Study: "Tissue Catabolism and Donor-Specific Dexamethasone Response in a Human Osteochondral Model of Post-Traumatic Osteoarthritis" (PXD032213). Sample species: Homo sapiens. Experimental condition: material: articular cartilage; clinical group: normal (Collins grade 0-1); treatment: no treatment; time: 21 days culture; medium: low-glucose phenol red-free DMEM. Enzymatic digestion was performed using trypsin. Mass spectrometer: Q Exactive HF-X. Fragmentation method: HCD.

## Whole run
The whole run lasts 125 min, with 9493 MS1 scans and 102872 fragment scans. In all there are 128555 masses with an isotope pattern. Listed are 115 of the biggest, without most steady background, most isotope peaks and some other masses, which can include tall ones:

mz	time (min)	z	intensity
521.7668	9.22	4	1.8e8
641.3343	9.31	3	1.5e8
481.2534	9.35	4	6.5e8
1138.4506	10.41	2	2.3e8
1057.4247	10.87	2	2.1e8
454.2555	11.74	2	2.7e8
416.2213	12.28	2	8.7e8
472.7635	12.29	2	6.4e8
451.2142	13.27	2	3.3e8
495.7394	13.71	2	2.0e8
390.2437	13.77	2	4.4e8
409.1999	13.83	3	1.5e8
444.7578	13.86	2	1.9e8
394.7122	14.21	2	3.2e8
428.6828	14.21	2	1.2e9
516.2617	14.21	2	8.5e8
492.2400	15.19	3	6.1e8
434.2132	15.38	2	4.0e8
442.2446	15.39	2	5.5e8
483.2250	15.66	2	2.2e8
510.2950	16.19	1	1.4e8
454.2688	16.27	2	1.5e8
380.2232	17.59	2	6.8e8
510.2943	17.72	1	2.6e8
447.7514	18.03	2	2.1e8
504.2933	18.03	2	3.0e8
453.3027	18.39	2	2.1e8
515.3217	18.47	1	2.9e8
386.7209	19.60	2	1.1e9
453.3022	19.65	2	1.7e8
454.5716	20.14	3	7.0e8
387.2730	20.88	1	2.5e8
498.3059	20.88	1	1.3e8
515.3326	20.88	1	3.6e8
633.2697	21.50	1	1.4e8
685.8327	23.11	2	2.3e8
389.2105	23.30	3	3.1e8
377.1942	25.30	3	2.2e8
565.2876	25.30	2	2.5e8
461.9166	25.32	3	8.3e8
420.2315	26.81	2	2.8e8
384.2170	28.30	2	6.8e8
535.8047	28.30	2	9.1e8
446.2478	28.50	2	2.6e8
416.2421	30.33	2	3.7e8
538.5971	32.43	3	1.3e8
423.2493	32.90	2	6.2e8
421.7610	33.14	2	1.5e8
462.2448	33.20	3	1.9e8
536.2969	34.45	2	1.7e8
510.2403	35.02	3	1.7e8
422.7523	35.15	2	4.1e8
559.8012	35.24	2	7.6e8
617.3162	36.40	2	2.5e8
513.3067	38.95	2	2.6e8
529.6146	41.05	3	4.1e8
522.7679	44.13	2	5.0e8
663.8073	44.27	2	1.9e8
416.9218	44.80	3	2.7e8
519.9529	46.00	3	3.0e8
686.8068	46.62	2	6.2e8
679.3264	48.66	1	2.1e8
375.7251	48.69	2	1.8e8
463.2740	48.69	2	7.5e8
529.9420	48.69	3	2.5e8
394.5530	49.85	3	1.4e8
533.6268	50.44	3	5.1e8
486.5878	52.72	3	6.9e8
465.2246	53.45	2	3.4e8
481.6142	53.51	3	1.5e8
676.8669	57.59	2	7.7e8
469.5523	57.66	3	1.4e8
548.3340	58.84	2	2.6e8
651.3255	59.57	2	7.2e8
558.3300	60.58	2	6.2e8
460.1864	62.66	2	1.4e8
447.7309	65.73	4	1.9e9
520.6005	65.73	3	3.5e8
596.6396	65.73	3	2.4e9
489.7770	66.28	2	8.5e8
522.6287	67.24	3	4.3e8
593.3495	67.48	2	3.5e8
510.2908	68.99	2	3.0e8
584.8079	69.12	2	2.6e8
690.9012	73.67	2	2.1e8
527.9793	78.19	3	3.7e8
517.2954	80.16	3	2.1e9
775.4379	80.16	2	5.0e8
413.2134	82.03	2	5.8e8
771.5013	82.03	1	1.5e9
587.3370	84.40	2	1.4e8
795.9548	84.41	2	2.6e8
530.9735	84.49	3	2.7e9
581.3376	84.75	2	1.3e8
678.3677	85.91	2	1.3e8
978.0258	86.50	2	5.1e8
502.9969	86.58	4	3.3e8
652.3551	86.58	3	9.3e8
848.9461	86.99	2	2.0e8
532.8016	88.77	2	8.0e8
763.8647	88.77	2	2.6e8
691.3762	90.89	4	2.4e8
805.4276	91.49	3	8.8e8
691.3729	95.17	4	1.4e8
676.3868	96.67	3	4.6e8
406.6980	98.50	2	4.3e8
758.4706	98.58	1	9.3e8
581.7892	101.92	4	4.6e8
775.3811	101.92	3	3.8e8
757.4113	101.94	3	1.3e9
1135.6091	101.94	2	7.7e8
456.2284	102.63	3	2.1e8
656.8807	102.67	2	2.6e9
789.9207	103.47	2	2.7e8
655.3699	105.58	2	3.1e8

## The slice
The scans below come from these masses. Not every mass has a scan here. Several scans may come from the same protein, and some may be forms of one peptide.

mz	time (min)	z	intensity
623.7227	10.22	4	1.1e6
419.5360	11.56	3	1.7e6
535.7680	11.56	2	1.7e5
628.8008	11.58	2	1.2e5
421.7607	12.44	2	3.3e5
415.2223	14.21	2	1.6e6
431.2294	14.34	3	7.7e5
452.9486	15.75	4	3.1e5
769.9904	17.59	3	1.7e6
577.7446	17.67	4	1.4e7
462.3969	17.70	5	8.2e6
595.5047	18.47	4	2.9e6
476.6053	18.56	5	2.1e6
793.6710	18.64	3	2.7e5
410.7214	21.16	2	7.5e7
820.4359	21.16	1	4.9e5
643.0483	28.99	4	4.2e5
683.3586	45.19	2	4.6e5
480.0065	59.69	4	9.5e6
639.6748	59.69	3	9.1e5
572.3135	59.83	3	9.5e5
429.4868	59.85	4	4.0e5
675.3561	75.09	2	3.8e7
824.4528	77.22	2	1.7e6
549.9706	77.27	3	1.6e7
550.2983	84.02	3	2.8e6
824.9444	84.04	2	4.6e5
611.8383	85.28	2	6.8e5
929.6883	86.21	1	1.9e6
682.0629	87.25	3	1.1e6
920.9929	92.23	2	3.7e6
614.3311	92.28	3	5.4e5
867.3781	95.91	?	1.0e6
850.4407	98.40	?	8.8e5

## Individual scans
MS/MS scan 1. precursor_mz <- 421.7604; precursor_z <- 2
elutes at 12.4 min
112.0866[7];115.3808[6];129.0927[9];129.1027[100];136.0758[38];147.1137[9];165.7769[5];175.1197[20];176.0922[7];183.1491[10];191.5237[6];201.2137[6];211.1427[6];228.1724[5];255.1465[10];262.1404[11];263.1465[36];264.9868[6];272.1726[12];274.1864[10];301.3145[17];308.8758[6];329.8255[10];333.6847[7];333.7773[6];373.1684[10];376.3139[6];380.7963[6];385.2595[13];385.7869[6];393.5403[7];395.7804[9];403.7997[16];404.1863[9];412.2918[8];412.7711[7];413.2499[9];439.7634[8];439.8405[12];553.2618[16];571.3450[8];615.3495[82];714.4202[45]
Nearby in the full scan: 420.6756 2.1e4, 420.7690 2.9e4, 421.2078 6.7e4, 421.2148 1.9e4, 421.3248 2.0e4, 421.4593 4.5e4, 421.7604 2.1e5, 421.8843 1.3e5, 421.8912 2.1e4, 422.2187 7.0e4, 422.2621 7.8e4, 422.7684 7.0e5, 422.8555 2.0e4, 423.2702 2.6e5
Candidate: KVTELPR, probability 0.98
Fragment annotation: 112.0866 -> immonium R-NH3 | 175.1197 -> y1 | 211.1427 -> b2-NH3 | 228.1724 -> b2 | 255.1465 -> y2-NH3 | 272.1726 -> y2 | 385.2595 -> y3 | 413.2499 -> parent-NH3^2+ | 571.3450 -> b5 | 615.3495 -> y5 | 714.4202 -> y6

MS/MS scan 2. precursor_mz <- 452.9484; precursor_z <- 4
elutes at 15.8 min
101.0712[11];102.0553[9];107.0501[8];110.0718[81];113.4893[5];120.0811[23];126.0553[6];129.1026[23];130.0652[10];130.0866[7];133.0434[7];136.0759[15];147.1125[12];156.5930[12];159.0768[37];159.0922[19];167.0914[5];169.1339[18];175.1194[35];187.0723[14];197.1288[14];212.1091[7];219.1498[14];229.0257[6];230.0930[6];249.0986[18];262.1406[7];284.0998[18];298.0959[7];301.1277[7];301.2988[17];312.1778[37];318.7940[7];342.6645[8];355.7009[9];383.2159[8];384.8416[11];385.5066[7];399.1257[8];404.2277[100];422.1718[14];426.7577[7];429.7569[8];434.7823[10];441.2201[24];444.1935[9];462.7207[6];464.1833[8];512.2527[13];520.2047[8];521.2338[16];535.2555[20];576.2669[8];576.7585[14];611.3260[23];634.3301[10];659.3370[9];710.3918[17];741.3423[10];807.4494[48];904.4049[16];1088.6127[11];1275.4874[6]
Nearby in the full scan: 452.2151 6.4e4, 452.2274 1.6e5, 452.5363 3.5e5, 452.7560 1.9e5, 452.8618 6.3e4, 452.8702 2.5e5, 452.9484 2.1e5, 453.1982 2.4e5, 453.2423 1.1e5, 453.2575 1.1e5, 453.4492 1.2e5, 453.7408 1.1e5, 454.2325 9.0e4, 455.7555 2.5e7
Candidate: C(+57.02)HC(+57.02)HSDLQHVIC(+57.02)DK, probability 0.98
Fragment annotation: 101.0712 -> immonium Q | 110.0718 -> immonium H | 129.1026 -> y1-H2O | 130.0866 -> y1-NH3 | 133.0434 -> a1 | 147.1125 -> y1 | 262.1406 -> y2 | 298.0959 -> b2 | 399.1257 -> b6^2+ | 422.1718 -> y3 | 441.2201 -> y7-H2O^2+ | 535.2555 -> y4 | 634.3301 -> y5

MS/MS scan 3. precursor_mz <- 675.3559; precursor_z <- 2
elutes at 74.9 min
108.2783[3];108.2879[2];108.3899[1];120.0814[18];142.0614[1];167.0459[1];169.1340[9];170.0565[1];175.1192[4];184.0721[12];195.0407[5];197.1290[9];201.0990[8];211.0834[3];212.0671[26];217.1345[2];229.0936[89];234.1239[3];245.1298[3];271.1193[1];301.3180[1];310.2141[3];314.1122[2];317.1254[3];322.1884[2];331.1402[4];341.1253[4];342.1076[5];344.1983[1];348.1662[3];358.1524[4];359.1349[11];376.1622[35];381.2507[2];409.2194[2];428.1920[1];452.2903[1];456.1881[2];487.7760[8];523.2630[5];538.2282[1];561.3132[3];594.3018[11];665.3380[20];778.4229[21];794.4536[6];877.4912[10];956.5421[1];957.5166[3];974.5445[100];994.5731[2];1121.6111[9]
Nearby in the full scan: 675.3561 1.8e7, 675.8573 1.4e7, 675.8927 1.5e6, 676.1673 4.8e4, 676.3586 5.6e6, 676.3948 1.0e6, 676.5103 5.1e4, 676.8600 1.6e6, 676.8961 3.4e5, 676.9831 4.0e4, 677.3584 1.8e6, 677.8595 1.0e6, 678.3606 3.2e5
Candidate: NNFPVLAANSFR, probability 0.99
Fragment annotation: 120.0814 -> immonium F | 169.1340 -> internal-PV-CO | 175.1192 -> y1 | 197.1290 -> internal-PV | 201.0990 -> a2 | 211.0834 -> b2-H2O | 212.0671 -> b2-NH3 | 217.1345 -> internal-FP-CO | 229.0936 -> b2 | 245.1298 -> internal-FP | 310.2141 -> internal-PVL | 322.1884 -> y2 | 344.1983 -> internal-FPV | 348.1662 -> a3 | 358.1524 -> b3-H2O | 359.1349 -> b3-NH3 | 376.1622 -> b3 | 381.2507 -> internal-PVLA | 409.2194 -> y3 | 452.2903 -> internal-PVLAA | 456.1881 -> b4-NH3 | 487.7760 -> y9^2+ | 523.2630 -> y4 | 561.3132 -> y10^2+ | 594.3018 -> y5 | 665.3380 -> y6 | 778.4229 -> y7 | 877.4912 -> y8 | 956.5421 -> y9-H2O | 957.5166 -> y9-NH3 | 974.5445 -> y9 | 1121.6111 -> y10

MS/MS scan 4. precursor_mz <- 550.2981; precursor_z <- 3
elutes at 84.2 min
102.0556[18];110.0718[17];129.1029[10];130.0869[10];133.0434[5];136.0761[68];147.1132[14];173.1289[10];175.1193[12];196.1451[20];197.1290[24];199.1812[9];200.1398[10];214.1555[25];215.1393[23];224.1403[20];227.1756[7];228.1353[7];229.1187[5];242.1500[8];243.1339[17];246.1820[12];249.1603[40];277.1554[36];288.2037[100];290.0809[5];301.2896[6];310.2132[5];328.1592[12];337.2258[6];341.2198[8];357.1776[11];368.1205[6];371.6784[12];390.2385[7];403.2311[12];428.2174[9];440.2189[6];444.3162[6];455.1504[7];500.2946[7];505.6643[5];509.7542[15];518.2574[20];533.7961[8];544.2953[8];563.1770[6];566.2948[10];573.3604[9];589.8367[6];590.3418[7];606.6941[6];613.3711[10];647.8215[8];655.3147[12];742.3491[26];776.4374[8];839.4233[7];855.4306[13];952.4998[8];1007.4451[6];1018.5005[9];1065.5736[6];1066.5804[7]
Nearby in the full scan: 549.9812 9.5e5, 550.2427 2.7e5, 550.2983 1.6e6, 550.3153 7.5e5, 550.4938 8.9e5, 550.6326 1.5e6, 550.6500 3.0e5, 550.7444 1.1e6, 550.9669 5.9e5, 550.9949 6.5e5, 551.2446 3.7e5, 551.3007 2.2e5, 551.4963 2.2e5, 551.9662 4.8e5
Candidate: QLIYLYLSHN(+0.98)DIR, probability 0.99
Fragment annotation: 110.0718 -> immonium H | 136.0761 -> immonium Y | 175.1193 -> y1 | 199.1812 -> internal-LI-CO | 214.1555 -> a2 | 224.1403 -> b2-H2O | 227.1756 -> internal-LI | 229.1187 -> internal-DI | 242.1500 -> b2 | 249.1603 -> internal-IY-CO | 277.1554 -> internal-IY | 288.2037 -> y2 | 328.1592 -> y5^2+ | 337.2258 -> b3-H2O | 368.1205 -> internal-HN(+0.98)D | 371.6784 -> y6^2+ | 390.2385 -> internal-LIY | 403.2311 -> y3 | 428.2174 -> y7^2+ | 440.2189 -> internal-YLY | 455.1504 -> internal-SHN(+0.98)D | 509.7542 -> y8^2+ | 518.2574 -> y4 | 544.2953 -> parent-H2O^3+ | 566.2948 -> y9^2+ | 613.3711 -> b5-H2O | 647.8215 -> y10^2+ | 655.3147 -> y5 | 742.3491 -> y6 | 776.4374 -> b6-H2O | 855.4306 -> y7 | 1018.5005 -> y8

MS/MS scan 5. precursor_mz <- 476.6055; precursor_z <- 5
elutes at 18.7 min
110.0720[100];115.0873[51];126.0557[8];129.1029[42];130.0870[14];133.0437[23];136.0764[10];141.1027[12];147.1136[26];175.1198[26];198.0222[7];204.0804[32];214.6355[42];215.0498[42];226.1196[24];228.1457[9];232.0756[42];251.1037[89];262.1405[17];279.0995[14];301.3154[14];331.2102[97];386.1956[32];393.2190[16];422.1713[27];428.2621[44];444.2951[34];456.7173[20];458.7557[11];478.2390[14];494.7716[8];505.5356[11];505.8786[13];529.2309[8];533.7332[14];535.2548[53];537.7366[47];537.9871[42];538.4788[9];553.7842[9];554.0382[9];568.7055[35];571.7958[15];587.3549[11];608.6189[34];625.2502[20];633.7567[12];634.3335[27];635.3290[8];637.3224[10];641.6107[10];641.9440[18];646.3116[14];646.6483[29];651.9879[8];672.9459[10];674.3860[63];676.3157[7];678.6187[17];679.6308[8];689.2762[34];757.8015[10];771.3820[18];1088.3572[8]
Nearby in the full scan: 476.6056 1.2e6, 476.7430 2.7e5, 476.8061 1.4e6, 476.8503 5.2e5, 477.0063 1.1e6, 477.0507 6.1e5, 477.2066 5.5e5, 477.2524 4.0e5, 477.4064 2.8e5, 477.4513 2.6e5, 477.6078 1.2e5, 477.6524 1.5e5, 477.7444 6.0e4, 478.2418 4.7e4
Against scan 2, this peptide measures about 570.23 Da heavier. Shared peaks include scan 2's y1, y2, y3, y4 and y5.
Candidate: AC(+57.02)PQNC(+57.02)HC(+57.02)HSDLQHVIC(+57.02)DK, probability 0.99
Fragment annotation: 110.0720 -> immonium H | 129.1029 -> y1-H2O | 130.0870 -> y1-NH3 | 133.0437 -> immonium C(cam) | 147.1136 -> y1 | 204.0804 -> a2 | 232.0756 -> b2 | 262.1405 -> y2 | 386.1956 -> y6^2+ | 422.1713 -> y3 | 535.2548 -> y4 | 634.3335 -> y5 | 641.6107 -> y15^3+ | 641.9440 -> y15^3+ iso1 | 771.3820 -> y6

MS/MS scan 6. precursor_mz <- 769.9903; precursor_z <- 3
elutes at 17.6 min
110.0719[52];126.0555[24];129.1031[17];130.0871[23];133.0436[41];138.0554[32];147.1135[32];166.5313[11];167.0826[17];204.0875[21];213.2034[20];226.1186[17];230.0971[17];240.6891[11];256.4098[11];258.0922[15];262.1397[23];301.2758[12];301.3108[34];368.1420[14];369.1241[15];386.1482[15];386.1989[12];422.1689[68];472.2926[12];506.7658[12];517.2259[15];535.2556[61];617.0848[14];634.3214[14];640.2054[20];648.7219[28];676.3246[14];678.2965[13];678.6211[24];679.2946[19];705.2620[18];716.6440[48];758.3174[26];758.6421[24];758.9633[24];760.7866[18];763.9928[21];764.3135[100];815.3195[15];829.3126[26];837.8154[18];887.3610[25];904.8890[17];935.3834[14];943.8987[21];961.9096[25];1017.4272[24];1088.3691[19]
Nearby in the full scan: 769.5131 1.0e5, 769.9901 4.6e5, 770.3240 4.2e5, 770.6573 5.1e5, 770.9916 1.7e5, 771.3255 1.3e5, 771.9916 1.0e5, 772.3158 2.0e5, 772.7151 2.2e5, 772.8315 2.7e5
Against scan 5, this peptide measures about 71.04 Da lighter. The peaks in common include that scan's y1, y2, y3, y4, y5 and y6^2+.
Candidate: C(+57.02)PQNC(+57.02)HC(+57.02)HSDLQHVIC(+57.02)DK, probability 0.99
Fragment annotation: 110.0719 -> immonium H | 129.1031 -> y1-H2O | 130.0871 -> y1-NH3 | 133.0436 -> a1 | 147.1135 -> y1 | 226.1186 -> internal-PQ | 230.0971 -> a2 | 258.0922 -> b2 | 262.1397 -> y2 | 368.1420 -> b3-H2O | 369.1241 -> b3-NH3 | 386.1482 -> b3 | 386.1989 -> y6^2+ | 422.1689 -> y3 | 506.7658 -> y8^2+ | 535.2556 -> y4 | 634.3214 -> y5 | 640.2054 -> b10-NH3^2+ | 648.7219 -> b10^2+ | 676.3246 -> y11^2+ | 705.2620 -> b11^2+ | 716.6440 -> y17^3+ | 760.7866 -> b12-NH3^2+ | 763.9928 -> parent-H2O^3+ | 764.3135 -> parent-NH3^3+ | 829.3126 -> b13-NH3^2+ | 837.8154 -> b13^2+ | 887.3610 -> b14^2+ | 904.8890 -> y14^2+ | 935.3834 -> b15-NH3^2+ | 943.8987 -> b15^2+ | 961.9096 -> y15^2+ | 1017.4272 -> y16-NH3^2+

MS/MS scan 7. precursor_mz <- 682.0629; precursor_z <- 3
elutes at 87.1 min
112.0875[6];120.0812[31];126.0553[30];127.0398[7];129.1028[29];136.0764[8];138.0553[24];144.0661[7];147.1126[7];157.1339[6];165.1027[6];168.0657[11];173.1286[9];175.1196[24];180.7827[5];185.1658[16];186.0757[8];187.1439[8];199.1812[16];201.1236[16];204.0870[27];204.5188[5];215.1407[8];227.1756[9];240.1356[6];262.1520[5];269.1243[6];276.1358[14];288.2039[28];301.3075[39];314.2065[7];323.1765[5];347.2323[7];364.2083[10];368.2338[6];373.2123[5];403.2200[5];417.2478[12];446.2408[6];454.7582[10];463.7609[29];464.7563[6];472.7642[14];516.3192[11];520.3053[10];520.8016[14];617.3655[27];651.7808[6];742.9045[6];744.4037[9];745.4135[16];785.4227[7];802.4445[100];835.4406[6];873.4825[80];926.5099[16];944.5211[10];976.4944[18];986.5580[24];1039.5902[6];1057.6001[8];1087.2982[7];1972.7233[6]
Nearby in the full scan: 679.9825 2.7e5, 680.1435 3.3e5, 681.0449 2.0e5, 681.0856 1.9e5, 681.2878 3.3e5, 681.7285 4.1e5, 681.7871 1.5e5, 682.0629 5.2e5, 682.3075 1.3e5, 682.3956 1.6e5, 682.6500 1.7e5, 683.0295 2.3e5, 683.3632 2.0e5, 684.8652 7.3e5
Candidate: FQKPAATLSLLAGQTVELR as its M+1 isotope, probability 0.99
Fragment annotation: 112.0875 -> immonium R-NH3 | 120.0812 -> immonium F | 173.1286 -> internal-LS-CO | 175.1196 -> y1 | 187.1439 -> internal-TL-CO | 199.1812 -> internal-LL-CO | 201.1236 -> internal-LS | 215.1407 -> internal-TL | 227.1756 -> internal-LL | 240.1356 -> internal-PAA | 276.1358 -> b2 | 288.2039 -> y2 | 314.2065 -> internal-LSL | 364.2083 -> y6-H2O^2+ | 373.2123 -> y6^2+ | 417.2478 -> y3 | 463.7609 -> b9-H2O^2+ | 472.7642 -> b9^2+ | 516.3192 -> y4 | 520.3053 -> b10-H2O^2+ | 520.8016 -> b10-NH3^2+ | 617.3655 -> y5 | 744.4037 -> b7 | 745.4135 -> y6 | 785.4227 -> y7-NH3 | 802.4445 -> y7 | 873.4825 -> y8 | 926.5099 -> b9-H2O | 944.5211 -> b9 | 986.5580 -> y9 | 1039.5902 -> b10-H2O | 1057.6001 -> b10

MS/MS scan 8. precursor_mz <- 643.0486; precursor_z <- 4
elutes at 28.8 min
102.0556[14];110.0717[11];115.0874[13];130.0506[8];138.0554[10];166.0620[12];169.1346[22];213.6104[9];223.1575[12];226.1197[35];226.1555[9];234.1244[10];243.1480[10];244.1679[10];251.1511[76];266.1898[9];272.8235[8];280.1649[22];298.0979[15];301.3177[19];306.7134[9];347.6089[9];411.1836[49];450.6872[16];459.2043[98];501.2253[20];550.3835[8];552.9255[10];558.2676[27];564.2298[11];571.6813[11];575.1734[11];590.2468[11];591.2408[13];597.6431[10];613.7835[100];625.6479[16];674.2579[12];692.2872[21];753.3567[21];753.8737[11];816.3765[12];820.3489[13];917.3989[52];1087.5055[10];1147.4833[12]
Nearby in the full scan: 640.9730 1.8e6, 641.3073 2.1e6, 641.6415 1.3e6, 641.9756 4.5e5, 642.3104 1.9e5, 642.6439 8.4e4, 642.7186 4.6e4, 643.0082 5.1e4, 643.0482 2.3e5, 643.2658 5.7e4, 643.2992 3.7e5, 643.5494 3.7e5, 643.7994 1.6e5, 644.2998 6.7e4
Candidate: LHC(+57.02)PPVHC(+57.02)PQPVTEPQQC(+57.02)C(+57.02)PK, probability 0.99
Fragment annotation: 102.0556 -> immonium E | 110.0717 -> immonium H | 223.1575 -> a2 | 226.1197 -> internal-PQ | 226.1555 -> y2-H2O | 244.1679 -> y2 | 251.1511 -> b2 | 298.0979 -> internal-HC(+57.02) | 411.1836 -> b3 | 450.6872 -> y7-NH3^2+ | 459.2043 -> y7^2+ | 501.2253 -> b8^2+ | 564.2298 -> y4 | 613.7835 -> b10^2+ | 692.2872 -> y5 | 753.3567 -> b13-H2O^2+ | 820.3489 -> y6 | 917.3989 -> y7 | 1147.4833 -> y9

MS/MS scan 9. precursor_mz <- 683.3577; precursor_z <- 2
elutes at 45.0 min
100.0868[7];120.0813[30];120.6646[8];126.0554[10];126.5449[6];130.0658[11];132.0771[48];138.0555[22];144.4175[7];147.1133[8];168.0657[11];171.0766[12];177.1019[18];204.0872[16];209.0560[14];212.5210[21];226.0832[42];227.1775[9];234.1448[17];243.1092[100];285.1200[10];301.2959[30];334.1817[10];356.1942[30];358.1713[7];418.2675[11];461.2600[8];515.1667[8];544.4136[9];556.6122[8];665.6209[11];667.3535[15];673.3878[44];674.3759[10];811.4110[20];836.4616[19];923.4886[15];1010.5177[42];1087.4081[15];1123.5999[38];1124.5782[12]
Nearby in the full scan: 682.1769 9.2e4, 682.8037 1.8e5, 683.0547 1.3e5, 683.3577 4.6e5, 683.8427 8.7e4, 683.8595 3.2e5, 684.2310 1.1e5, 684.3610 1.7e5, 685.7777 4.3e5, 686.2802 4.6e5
Candidate: NQLSSYPSAALSK, probability 0.99
Fragment annotation: 147.1133 -> y1 | 226.0832 -> b2-NH3 | 234.1448 -> y2 | 243.1092 -> b2 | 356.1942 -> b3 | 418.2675 -> y4 | 673.3878 -> y7 | 836.4616 -> y8 | 923.4886 -> y9 | 1010.5177 -> y10 | 1123.5999 -> y11

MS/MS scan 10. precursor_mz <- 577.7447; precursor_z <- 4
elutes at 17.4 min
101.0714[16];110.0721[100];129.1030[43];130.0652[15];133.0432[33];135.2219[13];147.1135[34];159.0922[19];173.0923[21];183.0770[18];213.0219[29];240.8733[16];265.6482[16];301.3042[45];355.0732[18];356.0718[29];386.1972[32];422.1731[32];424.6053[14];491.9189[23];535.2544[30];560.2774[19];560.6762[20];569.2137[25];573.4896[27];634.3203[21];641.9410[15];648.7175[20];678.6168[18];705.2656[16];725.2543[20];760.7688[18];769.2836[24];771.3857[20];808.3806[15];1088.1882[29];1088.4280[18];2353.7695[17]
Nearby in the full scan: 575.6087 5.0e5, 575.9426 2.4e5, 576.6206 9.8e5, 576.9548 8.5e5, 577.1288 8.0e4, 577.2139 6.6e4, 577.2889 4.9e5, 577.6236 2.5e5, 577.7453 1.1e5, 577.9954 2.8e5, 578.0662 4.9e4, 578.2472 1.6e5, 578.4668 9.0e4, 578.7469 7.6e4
Same neutral mass as scan 6, in a different charge state and at about the same time. Recurring here: scan 6's b10^2+, b11^2+, y1, y3, y4, y5 and y6^2+.
Candidate: C(+57.02)PQNC(+57.02)HC(+57.02)HSDLQHVIC(+57.02)DK, probability 0.90
Fragment annotation: 101.0714 -> immonium Q | 110.0721 -> immonium H | 129.1030 -> y1-H2O | 133.0432 -> a1 | 147.1135 -> y1 | 386.1972 -> y6^2+ | 422.1731 -> y3 | 535.2544 -> y4 | 573.4896 -> parent-NH3^4+ | 634.3203 -> y5 | 648.7175 -> b10^2+ | 705.2656 -> b11^2+ | 760.7688 -> b12-NH3^2+ | 769.2836 -> b12^2+ | 771.3857 -> y6

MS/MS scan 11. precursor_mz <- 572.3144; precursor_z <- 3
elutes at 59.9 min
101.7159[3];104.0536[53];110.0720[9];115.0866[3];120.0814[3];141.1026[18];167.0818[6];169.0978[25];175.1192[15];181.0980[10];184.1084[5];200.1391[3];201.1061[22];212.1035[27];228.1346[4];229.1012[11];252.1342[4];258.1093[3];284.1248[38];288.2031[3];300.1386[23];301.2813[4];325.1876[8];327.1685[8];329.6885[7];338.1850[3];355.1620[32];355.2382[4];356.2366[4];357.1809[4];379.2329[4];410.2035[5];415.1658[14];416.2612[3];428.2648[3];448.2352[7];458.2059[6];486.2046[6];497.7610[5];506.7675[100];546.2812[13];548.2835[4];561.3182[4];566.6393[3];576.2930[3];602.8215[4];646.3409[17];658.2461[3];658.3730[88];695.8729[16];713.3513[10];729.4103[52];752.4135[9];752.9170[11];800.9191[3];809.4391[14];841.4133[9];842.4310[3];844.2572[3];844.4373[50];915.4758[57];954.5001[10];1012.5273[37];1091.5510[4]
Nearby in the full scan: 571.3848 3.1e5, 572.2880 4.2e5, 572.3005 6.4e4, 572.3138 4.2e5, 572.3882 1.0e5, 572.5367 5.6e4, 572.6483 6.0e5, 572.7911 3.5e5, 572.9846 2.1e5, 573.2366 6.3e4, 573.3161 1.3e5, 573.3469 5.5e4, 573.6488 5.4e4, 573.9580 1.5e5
Candidate: PNLVSLHLQHC(+57.02)QIR, probability 0.99
Fragment annotation: 110.0720 -> immonium H | 175.1192 -> y1 | 184.1084 -> a2 | 212.1035 -> b2 | 288.2031 -> y2 | 325.1876 -> b3 | 338.1850 -> internal-SLH | 357.1809 -> y5^2+ | 416.2612 -> y3 | 546.2812 -> y8^2+ | 561.3182 -> b10-H2O^2+ | 566.6393 -> parent-NH3^3+ | 576.2930 -> y4 | 602.8215 -> y9^2+ | 646.3409 -> y10^2+ | 695.8729 -> y11^2+ | 713.3513 -> y5 | 752.4135 -> y12^2+ | 752.9170 -> y12^2+ iso1 | 800.9191 -> y13-NH3^2+ | 809.4391 -> y13^2+ | 841.4133 -> y6 | 954.5001 -> y7 | 1091.5510 -> y8

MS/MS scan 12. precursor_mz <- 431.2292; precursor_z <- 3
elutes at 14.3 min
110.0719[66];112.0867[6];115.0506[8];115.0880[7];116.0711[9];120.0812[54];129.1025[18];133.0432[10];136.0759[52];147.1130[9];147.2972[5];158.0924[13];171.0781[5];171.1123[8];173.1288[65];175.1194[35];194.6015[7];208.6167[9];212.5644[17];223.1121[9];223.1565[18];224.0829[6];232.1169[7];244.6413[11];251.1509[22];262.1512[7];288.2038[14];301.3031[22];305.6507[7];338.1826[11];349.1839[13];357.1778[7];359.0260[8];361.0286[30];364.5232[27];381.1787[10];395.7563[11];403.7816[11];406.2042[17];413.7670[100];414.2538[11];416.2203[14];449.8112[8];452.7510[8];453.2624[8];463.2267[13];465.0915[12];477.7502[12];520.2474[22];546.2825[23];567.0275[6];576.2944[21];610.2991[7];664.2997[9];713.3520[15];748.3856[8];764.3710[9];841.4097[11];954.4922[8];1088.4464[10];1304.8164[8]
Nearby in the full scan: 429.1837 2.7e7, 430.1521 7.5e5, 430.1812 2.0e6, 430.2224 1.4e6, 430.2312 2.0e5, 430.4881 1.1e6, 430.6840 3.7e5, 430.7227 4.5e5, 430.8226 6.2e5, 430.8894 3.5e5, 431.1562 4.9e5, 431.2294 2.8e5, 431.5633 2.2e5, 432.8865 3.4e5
Against scan 11, the neutral mass is about 423.26 Da lighter. Shared peaks include that scan's y1, y2, y4, y5, y5^2+, y6, y7 and y8^2+.
Candidate: SLHLQHC(+57.02)QIR, probability 0.99
Fragment annotation: 110.0719 -> immonium H | 112.0867 -> immonium R-NH3 | 133.0432 -> immonium C(cam) | 158.0924 -> y1-NH3 | 173.1288 -> a2 | 175.1194 -> y1 | 288.2038 -> y2 | 338.1826 -> b3 | 357.1778 -> y5^2+ | 364.5232 -> y8^3+ | 477.7502 -> y7^2+ | 546.2825 -> y8^2+ | 576.2944 -> y4 | 713.3520 -> y5 | 841.4097 -> y6 | 954.4922 -> y7

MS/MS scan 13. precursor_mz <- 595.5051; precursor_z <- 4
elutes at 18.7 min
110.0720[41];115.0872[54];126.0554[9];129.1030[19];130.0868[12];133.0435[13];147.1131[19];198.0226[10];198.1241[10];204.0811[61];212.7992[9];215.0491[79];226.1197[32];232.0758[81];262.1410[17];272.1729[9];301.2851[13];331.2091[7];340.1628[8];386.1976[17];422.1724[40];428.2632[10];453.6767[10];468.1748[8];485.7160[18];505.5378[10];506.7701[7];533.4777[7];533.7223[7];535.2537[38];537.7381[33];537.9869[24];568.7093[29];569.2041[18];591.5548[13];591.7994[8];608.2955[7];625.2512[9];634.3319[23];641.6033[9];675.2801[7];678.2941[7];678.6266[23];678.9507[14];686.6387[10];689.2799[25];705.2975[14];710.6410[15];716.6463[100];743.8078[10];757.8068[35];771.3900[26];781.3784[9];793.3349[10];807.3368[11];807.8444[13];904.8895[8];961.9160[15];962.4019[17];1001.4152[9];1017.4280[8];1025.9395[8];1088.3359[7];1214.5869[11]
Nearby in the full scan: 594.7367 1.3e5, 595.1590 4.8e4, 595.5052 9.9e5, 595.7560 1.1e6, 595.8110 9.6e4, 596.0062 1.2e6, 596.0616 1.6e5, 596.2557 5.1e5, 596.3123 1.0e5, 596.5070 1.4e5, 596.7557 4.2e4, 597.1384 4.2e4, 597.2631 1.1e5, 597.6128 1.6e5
The same neutral mass as scan 5, in a different charge state and at about the same time. Shared peaks include that scan's y1, y2, y3, y4, y5, y6, y6^2+ and y15^3+.
Candidate: AC(+57.02)PQNC(+57.02)HC(+57.02)HSDLQHVIC(+57.02)DK, probability 0.99
Fragment annotation: 110.0720 -> immonium H | 129.1030 -> y1-H2O | 130.0868 -> y1-NH3 | 133.0435 -> immonium C(cam) | 147.1131 -> y1 | 198.1241 -> internal-PQ-CO | 204.0811 -> a2 | 226.1197 -> internal-PQ | 232.0758 -> b2 | 262.1410 -> y2 | 340.1628 -> internal-PQN | 386.1976 -> y6^2+ | 422.1724 -> y3 | 506.7701 -> y8^2+ | 535.2537 -> y4 | 537.7381 -> y17^4+ | 537.9869 -> y17^4+ iso1 | 634.3319 -> y5 | 641.6033 -> y15^3+ | 716.6463 -> y17^3+ | 771.3900 -> y6 | 904.8895 -> y14^2+ | 961.9160 -> y15^2+ | 1017.4280 -> y16-NH3^2+ | 1025.9395 -> y16^2+ | 1214.5869 -> y10

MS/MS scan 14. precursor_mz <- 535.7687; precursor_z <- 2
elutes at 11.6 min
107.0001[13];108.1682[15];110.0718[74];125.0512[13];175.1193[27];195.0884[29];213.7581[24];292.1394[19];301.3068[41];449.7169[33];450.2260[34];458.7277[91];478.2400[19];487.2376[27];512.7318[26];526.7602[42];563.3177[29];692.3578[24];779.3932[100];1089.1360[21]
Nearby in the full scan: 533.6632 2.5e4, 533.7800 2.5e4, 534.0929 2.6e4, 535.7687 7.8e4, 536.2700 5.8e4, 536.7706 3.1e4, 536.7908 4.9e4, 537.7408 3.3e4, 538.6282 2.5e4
Candidate: PGHSEISSTR, probability 0.99
Fragment annotation: 110.0718 -> immonium H | 175.1193 -> y1 | 195.0884 -> internal-GH | 292.1394 -> b3 | 449.7169 -> y8-H2O^2+ | 450.2260 -> y4 | 458.7277 -> y8^2+ | 478.2400 -> y9-H2O^2+ | 487.2376 -> y9^2+ | 526.7602 -> parent-H2O^2+ | 563.3177 -> y5 | 692.3578 -> y6 | 779.3932 -> y7

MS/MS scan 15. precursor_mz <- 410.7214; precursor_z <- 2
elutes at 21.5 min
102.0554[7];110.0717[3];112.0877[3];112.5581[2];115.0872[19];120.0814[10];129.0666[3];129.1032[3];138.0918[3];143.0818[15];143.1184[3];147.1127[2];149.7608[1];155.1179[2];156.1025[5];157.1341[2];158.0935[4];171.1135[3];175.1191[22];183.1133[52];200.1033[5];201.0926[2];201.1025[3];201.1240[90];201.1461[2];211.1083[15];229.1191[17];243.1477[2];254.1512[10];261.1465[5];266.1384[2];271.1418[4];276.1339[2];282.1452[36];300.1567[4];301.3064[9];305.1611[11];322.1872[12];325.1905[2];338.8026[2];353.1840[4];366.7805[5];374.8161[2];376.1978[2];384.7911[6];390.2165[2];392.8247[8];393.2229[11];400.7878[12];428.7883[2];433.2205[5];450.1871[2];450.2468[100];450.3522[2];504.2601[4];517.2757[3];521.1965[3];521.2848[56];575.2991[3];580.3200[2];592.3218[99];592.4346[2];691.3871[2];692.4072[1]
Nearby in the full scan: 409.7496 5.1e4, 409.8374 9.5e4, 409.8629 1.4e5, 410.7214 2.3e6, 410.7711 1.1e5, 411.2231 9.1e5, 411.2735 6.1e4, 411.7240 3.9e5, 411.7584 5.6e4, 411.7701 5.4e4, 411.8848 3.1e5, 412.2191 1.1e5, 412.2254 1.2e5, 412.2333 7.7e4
Candidate: EVAAGAFR, probability 0.99
Fragment annotation: 102.0554 -> a1 | 112.0877 -> immonium R-NH3 | 115.0872 -> internal-AA-CO | 120.0814 -> immonium F | 129.0666 -> internal-AG | 143.0818 -> internal-AA | 143.1184 -> internal-VA-CO | 158.0935 -> y1-NH3 | 171.1135 -> internal-VA | 175.1191 -> y1 | 200.1033 -> internal-AAG | 201.1240 -> a2 | 211.1083 -> b2-H2O | 229.1191 -> b2 | 261.1465 -> y5^2+ | 271.1418 -> internal-AAGA | 276.1339 -> internal-GAF | 282.1452 -> b3-H2O | 300.1567 -> b3 | 305.1611 -> y2-NH3 | 322.1872 -> y2 | 353.1840 -> b4-H2O | 376.1978 -> y3-NH3 | 393.2229 -> y3 | 433.2205 -> y4-NH3 | 450.2468 -> y4 | 504.2601 -> y5-NH3 | 521.2848 -> y5 | 575.2991 -> y6-NH3 | 592.3218 -> y6 | 691.3871 -> y7

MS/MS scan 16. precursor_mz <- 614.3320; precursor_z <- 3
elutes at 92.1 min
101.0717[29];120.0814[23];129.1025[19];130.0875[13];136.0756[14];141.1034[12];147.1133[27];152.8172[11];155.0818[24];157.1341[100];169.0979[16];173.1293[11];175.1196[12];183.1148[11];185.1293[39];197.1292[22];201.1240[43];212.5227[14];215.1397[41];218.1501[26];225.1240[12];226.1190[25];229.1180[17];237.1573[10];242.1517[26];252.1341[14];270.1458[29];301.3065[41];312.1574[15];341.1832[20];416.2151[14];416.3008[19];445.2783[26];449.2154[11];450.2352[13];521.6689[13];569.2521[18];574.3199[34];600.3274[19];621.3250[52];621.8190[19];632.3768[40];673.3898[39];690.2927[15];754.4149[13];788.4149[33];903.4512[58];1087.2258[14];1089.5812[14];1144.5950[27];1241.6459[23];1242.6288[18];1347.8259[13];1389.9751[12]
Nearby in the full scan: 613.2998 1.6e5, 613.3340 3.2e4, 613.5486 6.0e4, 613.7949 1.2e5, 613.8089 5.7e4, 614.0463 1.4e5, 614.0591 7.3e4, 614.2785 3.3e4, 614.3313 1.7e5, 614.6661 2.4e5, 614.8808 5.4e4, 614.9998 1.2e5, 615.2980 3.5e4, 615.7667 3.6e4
Candidate: ALSSLQPGALDDVENLAK, probability 0.99
Fragment annotation: 101.0717 -> immonium Q | 129.1025 -> y1-H2O | 130.0875 -> y1-NH3 | 147.1133 -> y1 | 155.0818 -> internal-PG | 157.1341 -> a2 | 185.1293 -> b2 | 201.1240 -> y2-NH3 | 218.1501 -> y2 | 226.1190 -> internal-QP | 229.1180 -> internal-LD | 242.1517 -> internal-LQ | 341.1832 -> b4-H2O | 416.2151 -> internal-SSLQ | 445.2783 -> y4 | 574.3199 -> y5 | 600.3274 -> b6 | 621.3250 -> y12^2+ | 673.3898 -> y6 | 754.4149 -> b8 | 788.4149 -> y7 | 903.4512 -> y8 | 1144.5950 -> y11 | 1241.6459 -> y12

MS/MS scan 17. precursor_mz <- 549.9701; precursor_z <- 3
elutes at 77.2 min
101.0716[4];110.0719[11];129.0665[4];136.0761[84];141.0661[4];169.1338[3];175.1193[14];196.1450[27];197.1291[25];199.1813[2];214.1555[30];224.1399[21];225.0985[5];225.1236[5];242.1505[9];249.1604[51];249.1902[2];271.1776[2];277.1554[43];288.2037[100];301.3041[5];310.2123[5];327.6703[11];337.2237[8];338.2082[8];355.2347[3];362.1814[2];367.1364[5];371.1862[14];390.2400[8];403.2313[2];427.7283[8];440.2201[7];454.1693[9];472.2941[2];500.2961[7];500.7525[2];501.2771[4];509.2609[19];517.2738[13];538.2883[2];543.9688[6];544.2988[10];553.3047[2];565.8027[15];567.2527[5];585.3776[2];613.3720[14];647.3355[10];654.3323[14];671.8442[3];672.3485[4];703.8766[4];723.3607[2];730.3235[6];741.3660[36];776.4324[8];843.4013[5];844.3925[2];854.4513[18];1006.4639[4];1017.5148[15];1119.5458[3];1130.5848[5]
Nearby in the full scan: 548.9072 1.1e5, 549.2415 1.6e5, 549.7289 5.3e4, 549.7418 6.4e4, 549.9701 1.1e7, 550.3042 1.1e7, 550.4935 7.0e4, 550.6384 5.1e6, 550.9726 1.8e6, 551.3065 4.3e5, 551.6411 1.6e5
Relative to scan 4, the neutral mass is about 0.98 Da lighter. Recurring here: that scan's b2, y1, y2 and y3. Moved by the same mass, divided by the ion's charge: that scan's y4 to 517.2738, y5 to 654.3323, y5^2+ to 327.6703, y6 to 741.3660, y6^2+ to 371.1862.
Candidate: QLIYLYLSHNDIR, probability 0.99
Fragment annotation: 101.0716 -> a1 | 110.0719 -> immonium H | 136.0761 -> immonium Y | 175.1193 -> y1 | 214.1555 -> a2 | 224.1399 -> b2-H2O | 225.0985 -> internal-SH | 225.1236 -> b2-NH3 | 242.1505 -> b2 | 249.1604 -> internal-IY-CO | 271.1776 -> y2-NH3 | 277.1554 -> internal-IY | 288.2037 -> y2 | 327.6703 -> y5^2+ | 337.2237 -> b3-H2O | 338.2082 -> b3-NH3 | 355.2347 -> b3 | 362.1814 -> y6-H2O^2+ | 367.1364 -> internal-HND | 371.1862 -> y6^2+ | 390.2400 -> internal-LIY | 403.2313 -> y3 | 427.7283 -> y7^2+ | 440.2201 -> internal-YLY | 454.1693 -> internal-SHND | 500.7525 -> y8-NH3^2+ | 501.2771 -> b4-NH3 | 509.2609 -> y8^2+ | 517.2738 -> y4 | 543.9688 -> parent-H2O^3+ | 544.2988 -> parent-H2O^3+ iso1 | 553.3047 -> internal-IYLY | 565.8027 -> y9^2+ | 613.3720 -> b5-H2O | 647.3355 -> y10^2+ | 654.3323 -> y5 | 671.8442 -> b11-H2O^2+ | 672.3485 -> b11-H2O^2+ iso1 | 703.8766 -> y11^2+ | 723.3607 -> y6-H2O | 741.3660 -> y6 | 776.4324 -> b6-H2O | 854.4513 -> y7 | 1017.5148 -> y8

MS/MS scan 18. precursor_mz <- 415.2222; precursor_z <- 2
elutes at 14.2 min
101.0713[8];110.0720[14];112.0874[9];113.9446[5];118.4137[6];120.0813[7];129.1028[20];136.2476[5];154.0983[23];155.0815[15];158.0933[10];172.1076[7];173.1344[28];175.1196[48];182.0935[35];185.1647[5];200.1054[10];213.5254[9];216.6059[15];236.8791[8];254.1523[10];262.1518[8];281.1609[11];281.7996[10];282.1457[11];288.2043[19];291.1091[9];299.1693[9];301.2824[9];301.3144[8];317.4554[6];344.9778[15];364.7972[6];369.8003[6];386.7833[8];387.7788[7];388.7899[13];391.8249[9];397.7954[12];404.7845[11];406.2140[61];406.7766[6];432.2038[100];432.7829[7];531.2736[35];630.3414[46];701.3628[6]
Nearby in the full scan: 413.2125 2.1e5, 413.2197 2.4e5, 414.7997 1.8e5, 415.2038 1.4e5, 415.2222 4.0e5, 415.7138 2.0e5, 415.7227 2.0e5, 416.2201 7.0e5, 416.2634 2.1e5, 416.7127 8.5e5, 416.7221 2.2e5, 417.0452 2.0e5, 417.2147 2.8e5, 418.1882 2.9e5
Candidate: QAVVPC(+57.02)R, probability 0.98
Fragment annotation: 101.0713 -> a1 | 112.0874 -> immonium R-NH3 | 158.0933 -> y1-NH3 | 172.1076 -> a2 | 175.1196 -> y1 | 182.0935 -> b2-H2O | 200.1054 -> b2 | 281.1609 -> b3-H2O | 282.1457 -> b3-NH3 | 299.1693 -> b3 | 406.2140 -> parent-H2O^2+ | 432.2038 -> y3 | 531.2736 -> y4 | 630.3414 -> y5

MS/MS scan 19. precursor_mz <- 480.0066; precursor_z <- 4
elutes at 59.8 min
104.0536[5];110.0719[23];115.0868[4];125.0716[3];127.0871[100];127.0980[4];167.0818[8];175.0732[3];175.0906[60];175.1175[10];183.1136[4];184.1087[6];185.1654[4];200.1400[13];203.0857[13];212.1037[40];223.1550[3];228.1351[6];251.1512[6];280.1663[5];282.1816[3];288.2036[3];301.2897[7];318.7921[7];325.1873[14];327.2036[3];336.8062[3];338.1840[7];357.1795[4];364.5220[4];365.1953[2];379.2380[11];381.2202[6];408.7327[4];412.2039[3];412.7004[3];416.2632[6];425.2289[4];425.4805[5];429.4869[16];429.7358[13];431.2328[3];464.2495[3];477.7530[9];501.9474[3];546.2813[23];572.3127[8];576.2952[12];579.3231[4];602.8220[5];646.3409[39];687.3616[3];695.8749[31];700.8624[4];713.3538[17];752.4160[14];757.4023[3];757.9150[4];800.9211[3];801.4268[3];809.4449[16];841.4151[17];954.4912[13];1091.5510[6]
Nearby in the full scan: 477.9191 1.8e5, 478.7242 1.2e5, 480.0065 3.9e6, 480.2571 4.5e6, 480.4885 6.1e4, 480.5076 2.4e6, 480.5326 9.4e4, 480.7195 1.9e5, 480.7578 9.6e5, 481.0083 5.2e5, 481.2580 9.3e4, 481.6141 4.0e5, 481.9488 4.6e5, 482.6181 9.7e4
Compared with scan 11, this peptide measures about 202.08 Da heavier. Shared peaks include that scan's y6, y7, y8, y8^2+, y10^2+, y11^2+, y12^2+ and y13^2+.
Candidate: AMPNLVSLHLQHC(+57.02)QIR, probability 0.99
Fragment annotation: 104.0536 -> immonium M | 110.0719 -> immonium H | 175.0906 -> a2 | 175.1175 -> y1 | 184.1087 -> internal-PN-CO | 200.1400 -> internal-NL-CO | 203.0857 -> b2 | 212.1037 -> internal-PN | 223.1550 -> internal-LH-CO | 228.1351 -> internal-NL | 251.1512 -> internal-LH | 288.2036 -> y2 | 325.1873 -> internal-PNL | 327.2036 -> internal-NLV | 338.1840 -> internal-SLH | 357.1795 -> y5^2+ | 364.5220 -> y8^3+ | 412.7004 -> y6-NH3^2+ | 416.2632 -> y3 | 429.4869 -> y14^4+ | 429.7358 -> y14^4+ iso1 | 431.2328 -> y10^3+ | 464.2495 -> y11^3+ | 477.7530 -> y7^2+ | 501.9474 -> y12^3+ | 546.2813 -> y8^2+ | 572.3127 -> y14^3+ | 576.2952 -> y4 | 602.8220 -> b11^2+ | 646.3409 -> y10^2+ | 687.3616 -> y11-NH3^2+ | 695.8749 -> y11^2+ | 752.4160 -> y12^2+ | 800.9211 -> y13-NH3^2+ | 801.4268 -> y13-NH3^2+ iso1 | 809.4449 -> y13^2+ | 841.4151 -> y6 | 954.4912 -> y7 | 1091.5510 -> y8

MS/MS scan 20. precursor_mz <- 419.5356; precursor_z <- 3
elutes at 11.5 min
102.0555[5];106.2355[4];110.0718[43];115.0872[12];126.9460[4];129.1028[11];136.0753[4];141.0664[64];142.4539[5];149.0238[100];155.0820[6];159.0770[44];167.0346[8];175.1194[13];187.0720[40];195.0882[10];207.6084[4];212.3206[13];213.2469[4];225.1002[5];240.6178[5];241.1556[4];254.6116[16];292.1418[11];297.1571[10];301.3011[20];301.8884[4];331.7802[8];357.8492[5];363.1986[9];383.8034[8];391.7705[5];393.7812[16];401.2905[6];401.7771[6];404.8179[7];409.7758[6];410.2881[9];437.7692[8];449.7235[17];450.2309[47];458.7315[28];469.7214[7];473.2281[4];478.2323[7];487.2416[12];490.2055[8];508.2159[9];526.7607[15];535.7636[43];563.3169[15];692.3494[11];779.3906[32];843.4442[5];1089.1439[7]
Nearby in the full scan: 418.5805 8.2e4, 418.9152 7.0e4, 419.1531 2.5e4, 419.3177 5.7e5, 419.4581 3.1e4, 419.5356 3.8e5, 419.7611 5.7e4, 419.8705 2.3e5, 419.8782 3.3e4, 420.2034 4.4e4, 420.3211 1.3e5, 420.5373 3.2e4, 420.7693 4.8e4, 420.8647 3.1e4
Against scan 14, the neutral mass is about 186.06 Da heavier. The two peak together, so the shorter may have broken off the longer in the ion source. Shared peaks include that scan's y1, y4, y5, y6, y7, y8^2+ and y9^2+.
Candidate: ADPGHSEISSTR, probability 0.99
Fragment annotation: 102.0555 -> immonium E | 110.0718 -> immonium H | 155.0820 -> internal-PG | 159.0770 -> a2 | 175.1194 -> y1 | 187.0720 -> b2 | 195.0882 -> internal-GH | 225.1002 -> internal-HS | 292.1418 -> internal-PGH | 363.1986 -> y3 | 449.7235 -> y8-H2O^2+ | 450.2309 -> y4 | 458.7315 -> y8^2+ | 478.2323 -> y9-H2O^2+ | 487.2416 -> y9^2+ | 508.2159 -> internal-PGHSE | 526.7607 -> y10-H2O^2+ | 535.7636 -> y10^2+ | 563.3169 -> y5 | 692.3494 -> y6 | 779.3906 -> y7

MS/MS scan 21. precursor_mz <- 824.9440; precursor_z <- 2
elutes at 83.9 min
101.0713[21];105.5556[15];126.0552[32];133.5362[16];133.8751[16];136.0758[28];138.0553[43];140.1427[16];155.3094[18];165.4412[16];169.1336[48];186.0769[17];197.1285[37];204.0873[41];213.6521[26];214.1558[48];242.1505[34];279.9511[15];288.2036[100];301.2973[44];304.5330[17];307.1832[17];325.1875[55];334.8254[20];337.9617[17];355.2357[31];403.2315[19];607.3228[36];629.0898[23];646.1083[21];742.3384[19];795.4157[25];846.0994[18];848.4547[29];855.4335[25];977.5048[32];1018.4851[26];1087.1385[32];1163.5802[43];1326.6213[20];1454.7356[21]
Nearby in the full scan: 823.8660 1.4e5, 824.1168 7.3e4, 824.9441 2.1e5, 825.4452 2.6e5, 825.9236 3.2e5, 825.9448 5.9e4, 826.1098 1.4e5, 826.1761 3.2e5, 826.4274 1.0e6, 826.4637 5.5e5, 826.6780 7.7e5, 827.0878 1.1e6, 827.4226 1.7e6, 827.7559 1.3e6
The same neutral mass as scan 4, in a different charge state and at about the same time. Shared peaks include scan 4's b2, y2, y3 and y7.
Candidate: QLIYLYLSHN(+0.98)DIR, probability 0.95
Fragment annotation: 101.0713 -> a1 | 136.0758 -> immonium Y | 214.1558 -> a2 | 242.1505 -> b2 | 288.2036 -> y2 | 355.2357 -> b3 | 403.2315 -> y3 | 855.4335 -> y7

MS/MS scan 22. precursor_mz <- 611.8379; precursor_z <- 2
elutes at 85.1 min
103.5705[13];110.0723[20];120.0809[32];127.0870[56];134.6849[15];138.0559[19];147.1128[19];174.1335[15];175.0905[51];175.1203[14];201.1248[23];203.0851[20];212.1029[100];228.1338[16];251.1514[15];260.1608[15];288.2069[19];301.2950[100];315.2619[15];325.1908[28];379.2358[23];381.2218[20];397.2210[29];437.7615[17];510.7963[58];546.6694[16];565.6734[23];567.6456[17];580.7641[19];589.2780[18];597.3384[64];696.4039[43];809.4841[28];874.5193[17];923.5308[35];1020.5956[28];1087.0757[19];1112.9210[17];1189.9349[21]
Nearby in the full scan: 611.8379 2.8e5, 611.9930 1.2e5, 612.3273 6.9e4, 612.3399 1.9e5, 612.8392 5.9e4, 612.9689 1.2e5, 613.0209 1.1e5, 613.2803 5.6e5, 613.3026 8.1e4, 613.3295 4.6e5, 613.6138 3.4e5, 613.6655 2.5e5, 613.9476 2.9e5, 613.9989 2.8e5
Compared with scan 19, the neutral mass is about 694.34 Da lighter. Shared peaks include scan 19's b2. Moved by the same mass: scan 19's y7 to 260.1608 (y2 here), y8 to 397.2210 (y3 here).
Candidate: AMPNLVSLHLQ, probability 0.99
Fragment annotation: 110.0723 -> immonium H | 175.0905 -> a2 | 203.0851 -> b2 | 260.1608 -> y2 | 397.2210 -> y3 | 510.7963 -> y9^2+ | 597.3384 -> y5 | 696.4039 -> y6 | 809.4841 -> y7 | 923.5308 -> y8

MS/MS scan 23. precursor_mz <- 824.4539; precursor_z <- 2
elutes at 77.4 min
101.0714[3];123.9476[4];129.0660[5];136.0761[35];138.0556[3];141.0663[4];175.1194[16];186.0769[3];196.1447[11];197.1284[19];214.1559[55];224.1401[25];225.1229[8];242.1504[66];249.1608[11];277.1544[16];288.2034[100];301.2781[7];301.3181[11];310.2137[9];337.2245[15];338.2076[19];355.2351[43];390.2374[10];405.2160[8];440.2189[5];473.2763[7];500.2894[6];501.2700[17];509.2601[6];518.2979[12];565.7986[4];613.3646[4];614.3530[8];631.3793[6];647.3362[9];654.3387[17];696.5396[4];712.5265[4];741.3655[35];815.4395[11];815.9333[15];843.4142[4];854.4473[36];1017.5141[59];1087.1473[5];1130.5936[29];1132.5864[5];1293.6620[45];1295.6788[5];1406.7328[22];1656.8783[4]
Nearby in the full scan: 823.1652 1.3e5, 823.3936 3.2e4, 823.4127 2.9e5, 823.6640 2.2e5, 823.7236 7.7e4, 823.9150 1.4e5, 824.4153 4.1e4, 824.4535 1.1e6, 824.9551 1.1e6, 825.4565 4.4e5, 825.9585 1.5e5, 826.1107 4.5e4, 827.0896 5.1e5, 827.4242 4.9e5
The same neutral mass as scan 17, at another charge and at about the same time. The peaks in common include that scan's y2, y5, y6, y7, y8, y8^2+, y9^2+ and y10^2+.
Candidate: QLIYLYLSHNDIR, probability 0.99
Fragment annotation: 101.0714 -> a1 | 136.0761 -> immonium Y | 175.1194 -> y1 | 214.1559 -> a2 | 224.1401 -> b2-H2O | 225.1229 -> b2-NH3 | 242.1504 -> b2 | 249.1608 -> internal-IY-CO | 277.1544 -> internal-IY | 288.2034 -> y2 | 337.2245 -> b3-H2O | 338.2076 -> b3-NH3 | 355.2351 -> b3 | 390.2374 -> internal-LIY | 440.2189 -> internal-YLY | 500.2894 -> b4-H2O | 501.2700 -> b4-NH3 | 509.2601 -> y8^2+ | 518.2979 -> b4 | 565.7986 -> y9^2+ | 614.3530 -> b5-NH3 | 631.3793 -> b5 | 647.3362 -> y10^2+ | 654.3387 -> y5 | 741.3655 -> y6 | 815.4395 -> parent-H2O^2+ | 815.9333 -> parent-NH3^2+ | 854.4473 -> y7 | 1017.5141 -> y8 | 1130.5936 -> y9 | 1293.6620 -> y10 | 1406.7328 -> y11

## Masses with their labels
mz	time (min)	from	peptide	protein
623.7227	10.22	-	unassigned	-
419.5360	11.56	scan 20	ADPGHSEISSTR	CHRDL2
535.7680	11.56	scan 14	PGHSEISSTR	CHRDL2
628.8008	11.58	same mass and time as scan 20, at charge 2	ADPGHSEISSTR	CHRDL2
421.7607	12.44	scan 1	KVTELPR	CHAD
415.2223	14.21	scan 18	QAVVPC(+57.02)R	PDGFRL
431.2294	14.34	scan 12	SLHLQHC(+57.02)QIR	CHAD
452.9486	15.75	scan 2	C(+57.02)HC(+57.02)HSDLQHVIC(+57.02)DK	CHAD
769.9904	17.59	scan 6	C(+57.02)PQNC(+57.02)HC(+57.02)HSDLQHVIC(+57.02)DK	CHAD
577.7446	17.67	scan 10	C(+57.02)PQNC(+57.02)HC(+57.02)HSDLQHVIC(+57.02)DK	CHAD
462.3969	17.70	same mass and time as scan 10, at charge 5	C(+57.02)PQNC(+57.02)HC(+57.02)HSDLQHVIC(+57.02)DK	CHAD
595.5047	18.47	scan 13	AC(+57.02)PQNC(+57.02)HC(+57.02)HSDLQHVIC(+57.02)DK	CHAD
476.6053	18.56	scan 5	AC(+57.02)PQNC(+57.02)HC(+57.02)HSDLQHVIC(+57.02)DK	CHAD
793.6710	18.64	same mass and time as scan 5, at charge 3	AC(+57.02)PQNC(+57.02)HC(+57.02)HSDLQHVIC(+57.02)DK	CHAD
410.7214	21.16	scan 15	EVAAGAFR	CHAD
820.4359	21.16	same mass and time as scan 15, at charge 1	EVAAGAFR	CHAD
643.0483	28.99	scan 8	LHC(+57.02)PPVHC(+57.02)PQPVTEPQQC(+57.02)C(+57.02)PK	CHRDL2
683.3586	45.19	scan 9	NQLSSYPSAALSK	CHAD
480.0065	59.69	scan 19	AMPNLVSLHLQHC(+57.02)QIR	CHAD
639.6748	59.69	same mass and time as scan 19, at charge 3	AMPNLVSLHLQHC(+57.02)QIR	CHAD
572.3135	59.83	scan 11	PNLVSLHLQHC(+57.02)QIR	CHAD
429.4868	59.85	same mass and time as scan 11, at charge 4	PNLVSLHLQHC(+57.02)QIR	CHAD
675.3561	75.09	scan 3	NNFPVLAANSFR	CHAD
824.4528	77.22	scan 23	QLIYLYLSHNDIR	CHAD
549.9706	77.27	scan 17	QLIYLYLSHNDIR	CHAD
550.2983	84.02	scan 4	QLIYLYLSHN(+0.98)DIR	CHAD
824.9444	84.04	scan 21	QLIYLYLSHN(+0.98)DIR	CHAD
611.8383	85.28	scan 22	AMPNLVSLHLQ	CHAD
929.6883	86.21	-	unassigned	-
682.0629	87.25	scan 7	FQKPAATLSLLAGQTVELR as its M+1 isotope	PDGFRL
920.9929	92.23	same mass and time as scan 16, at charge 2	ALSSLQPGALDDVENLAK	CHAD
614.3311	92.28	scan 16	ALSSLQPGALDDVENLAK	CHAD
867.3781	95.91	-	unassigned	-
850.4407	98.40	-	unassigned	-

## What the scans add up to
- Scans 1, 2, 3, 4, 5, 6, 9, 10, 11, 12, 13, 15, 16, 17, 19, 21, 22 and 23: 13 peptides of Chondroadherin (CHAD, O15335). These scans cover residues 22-40, 61-96, 100-112, 134-140, 182-199 and 205-217 of its 359 residues.
- Scans 7 and 18: 2 peptides of Platelet-derived growth factor receptor-like protein (PDGFRL, Q15198). These scans cover residues 77-95 and 191-197 of its 375 residues.
- Scans 8, 14 and 20: 3 peptides of Chordin-like protein 2 (CHRDL2, Q6WN34). These scans cover residues 74-94 and 319-330 of its 429 residues.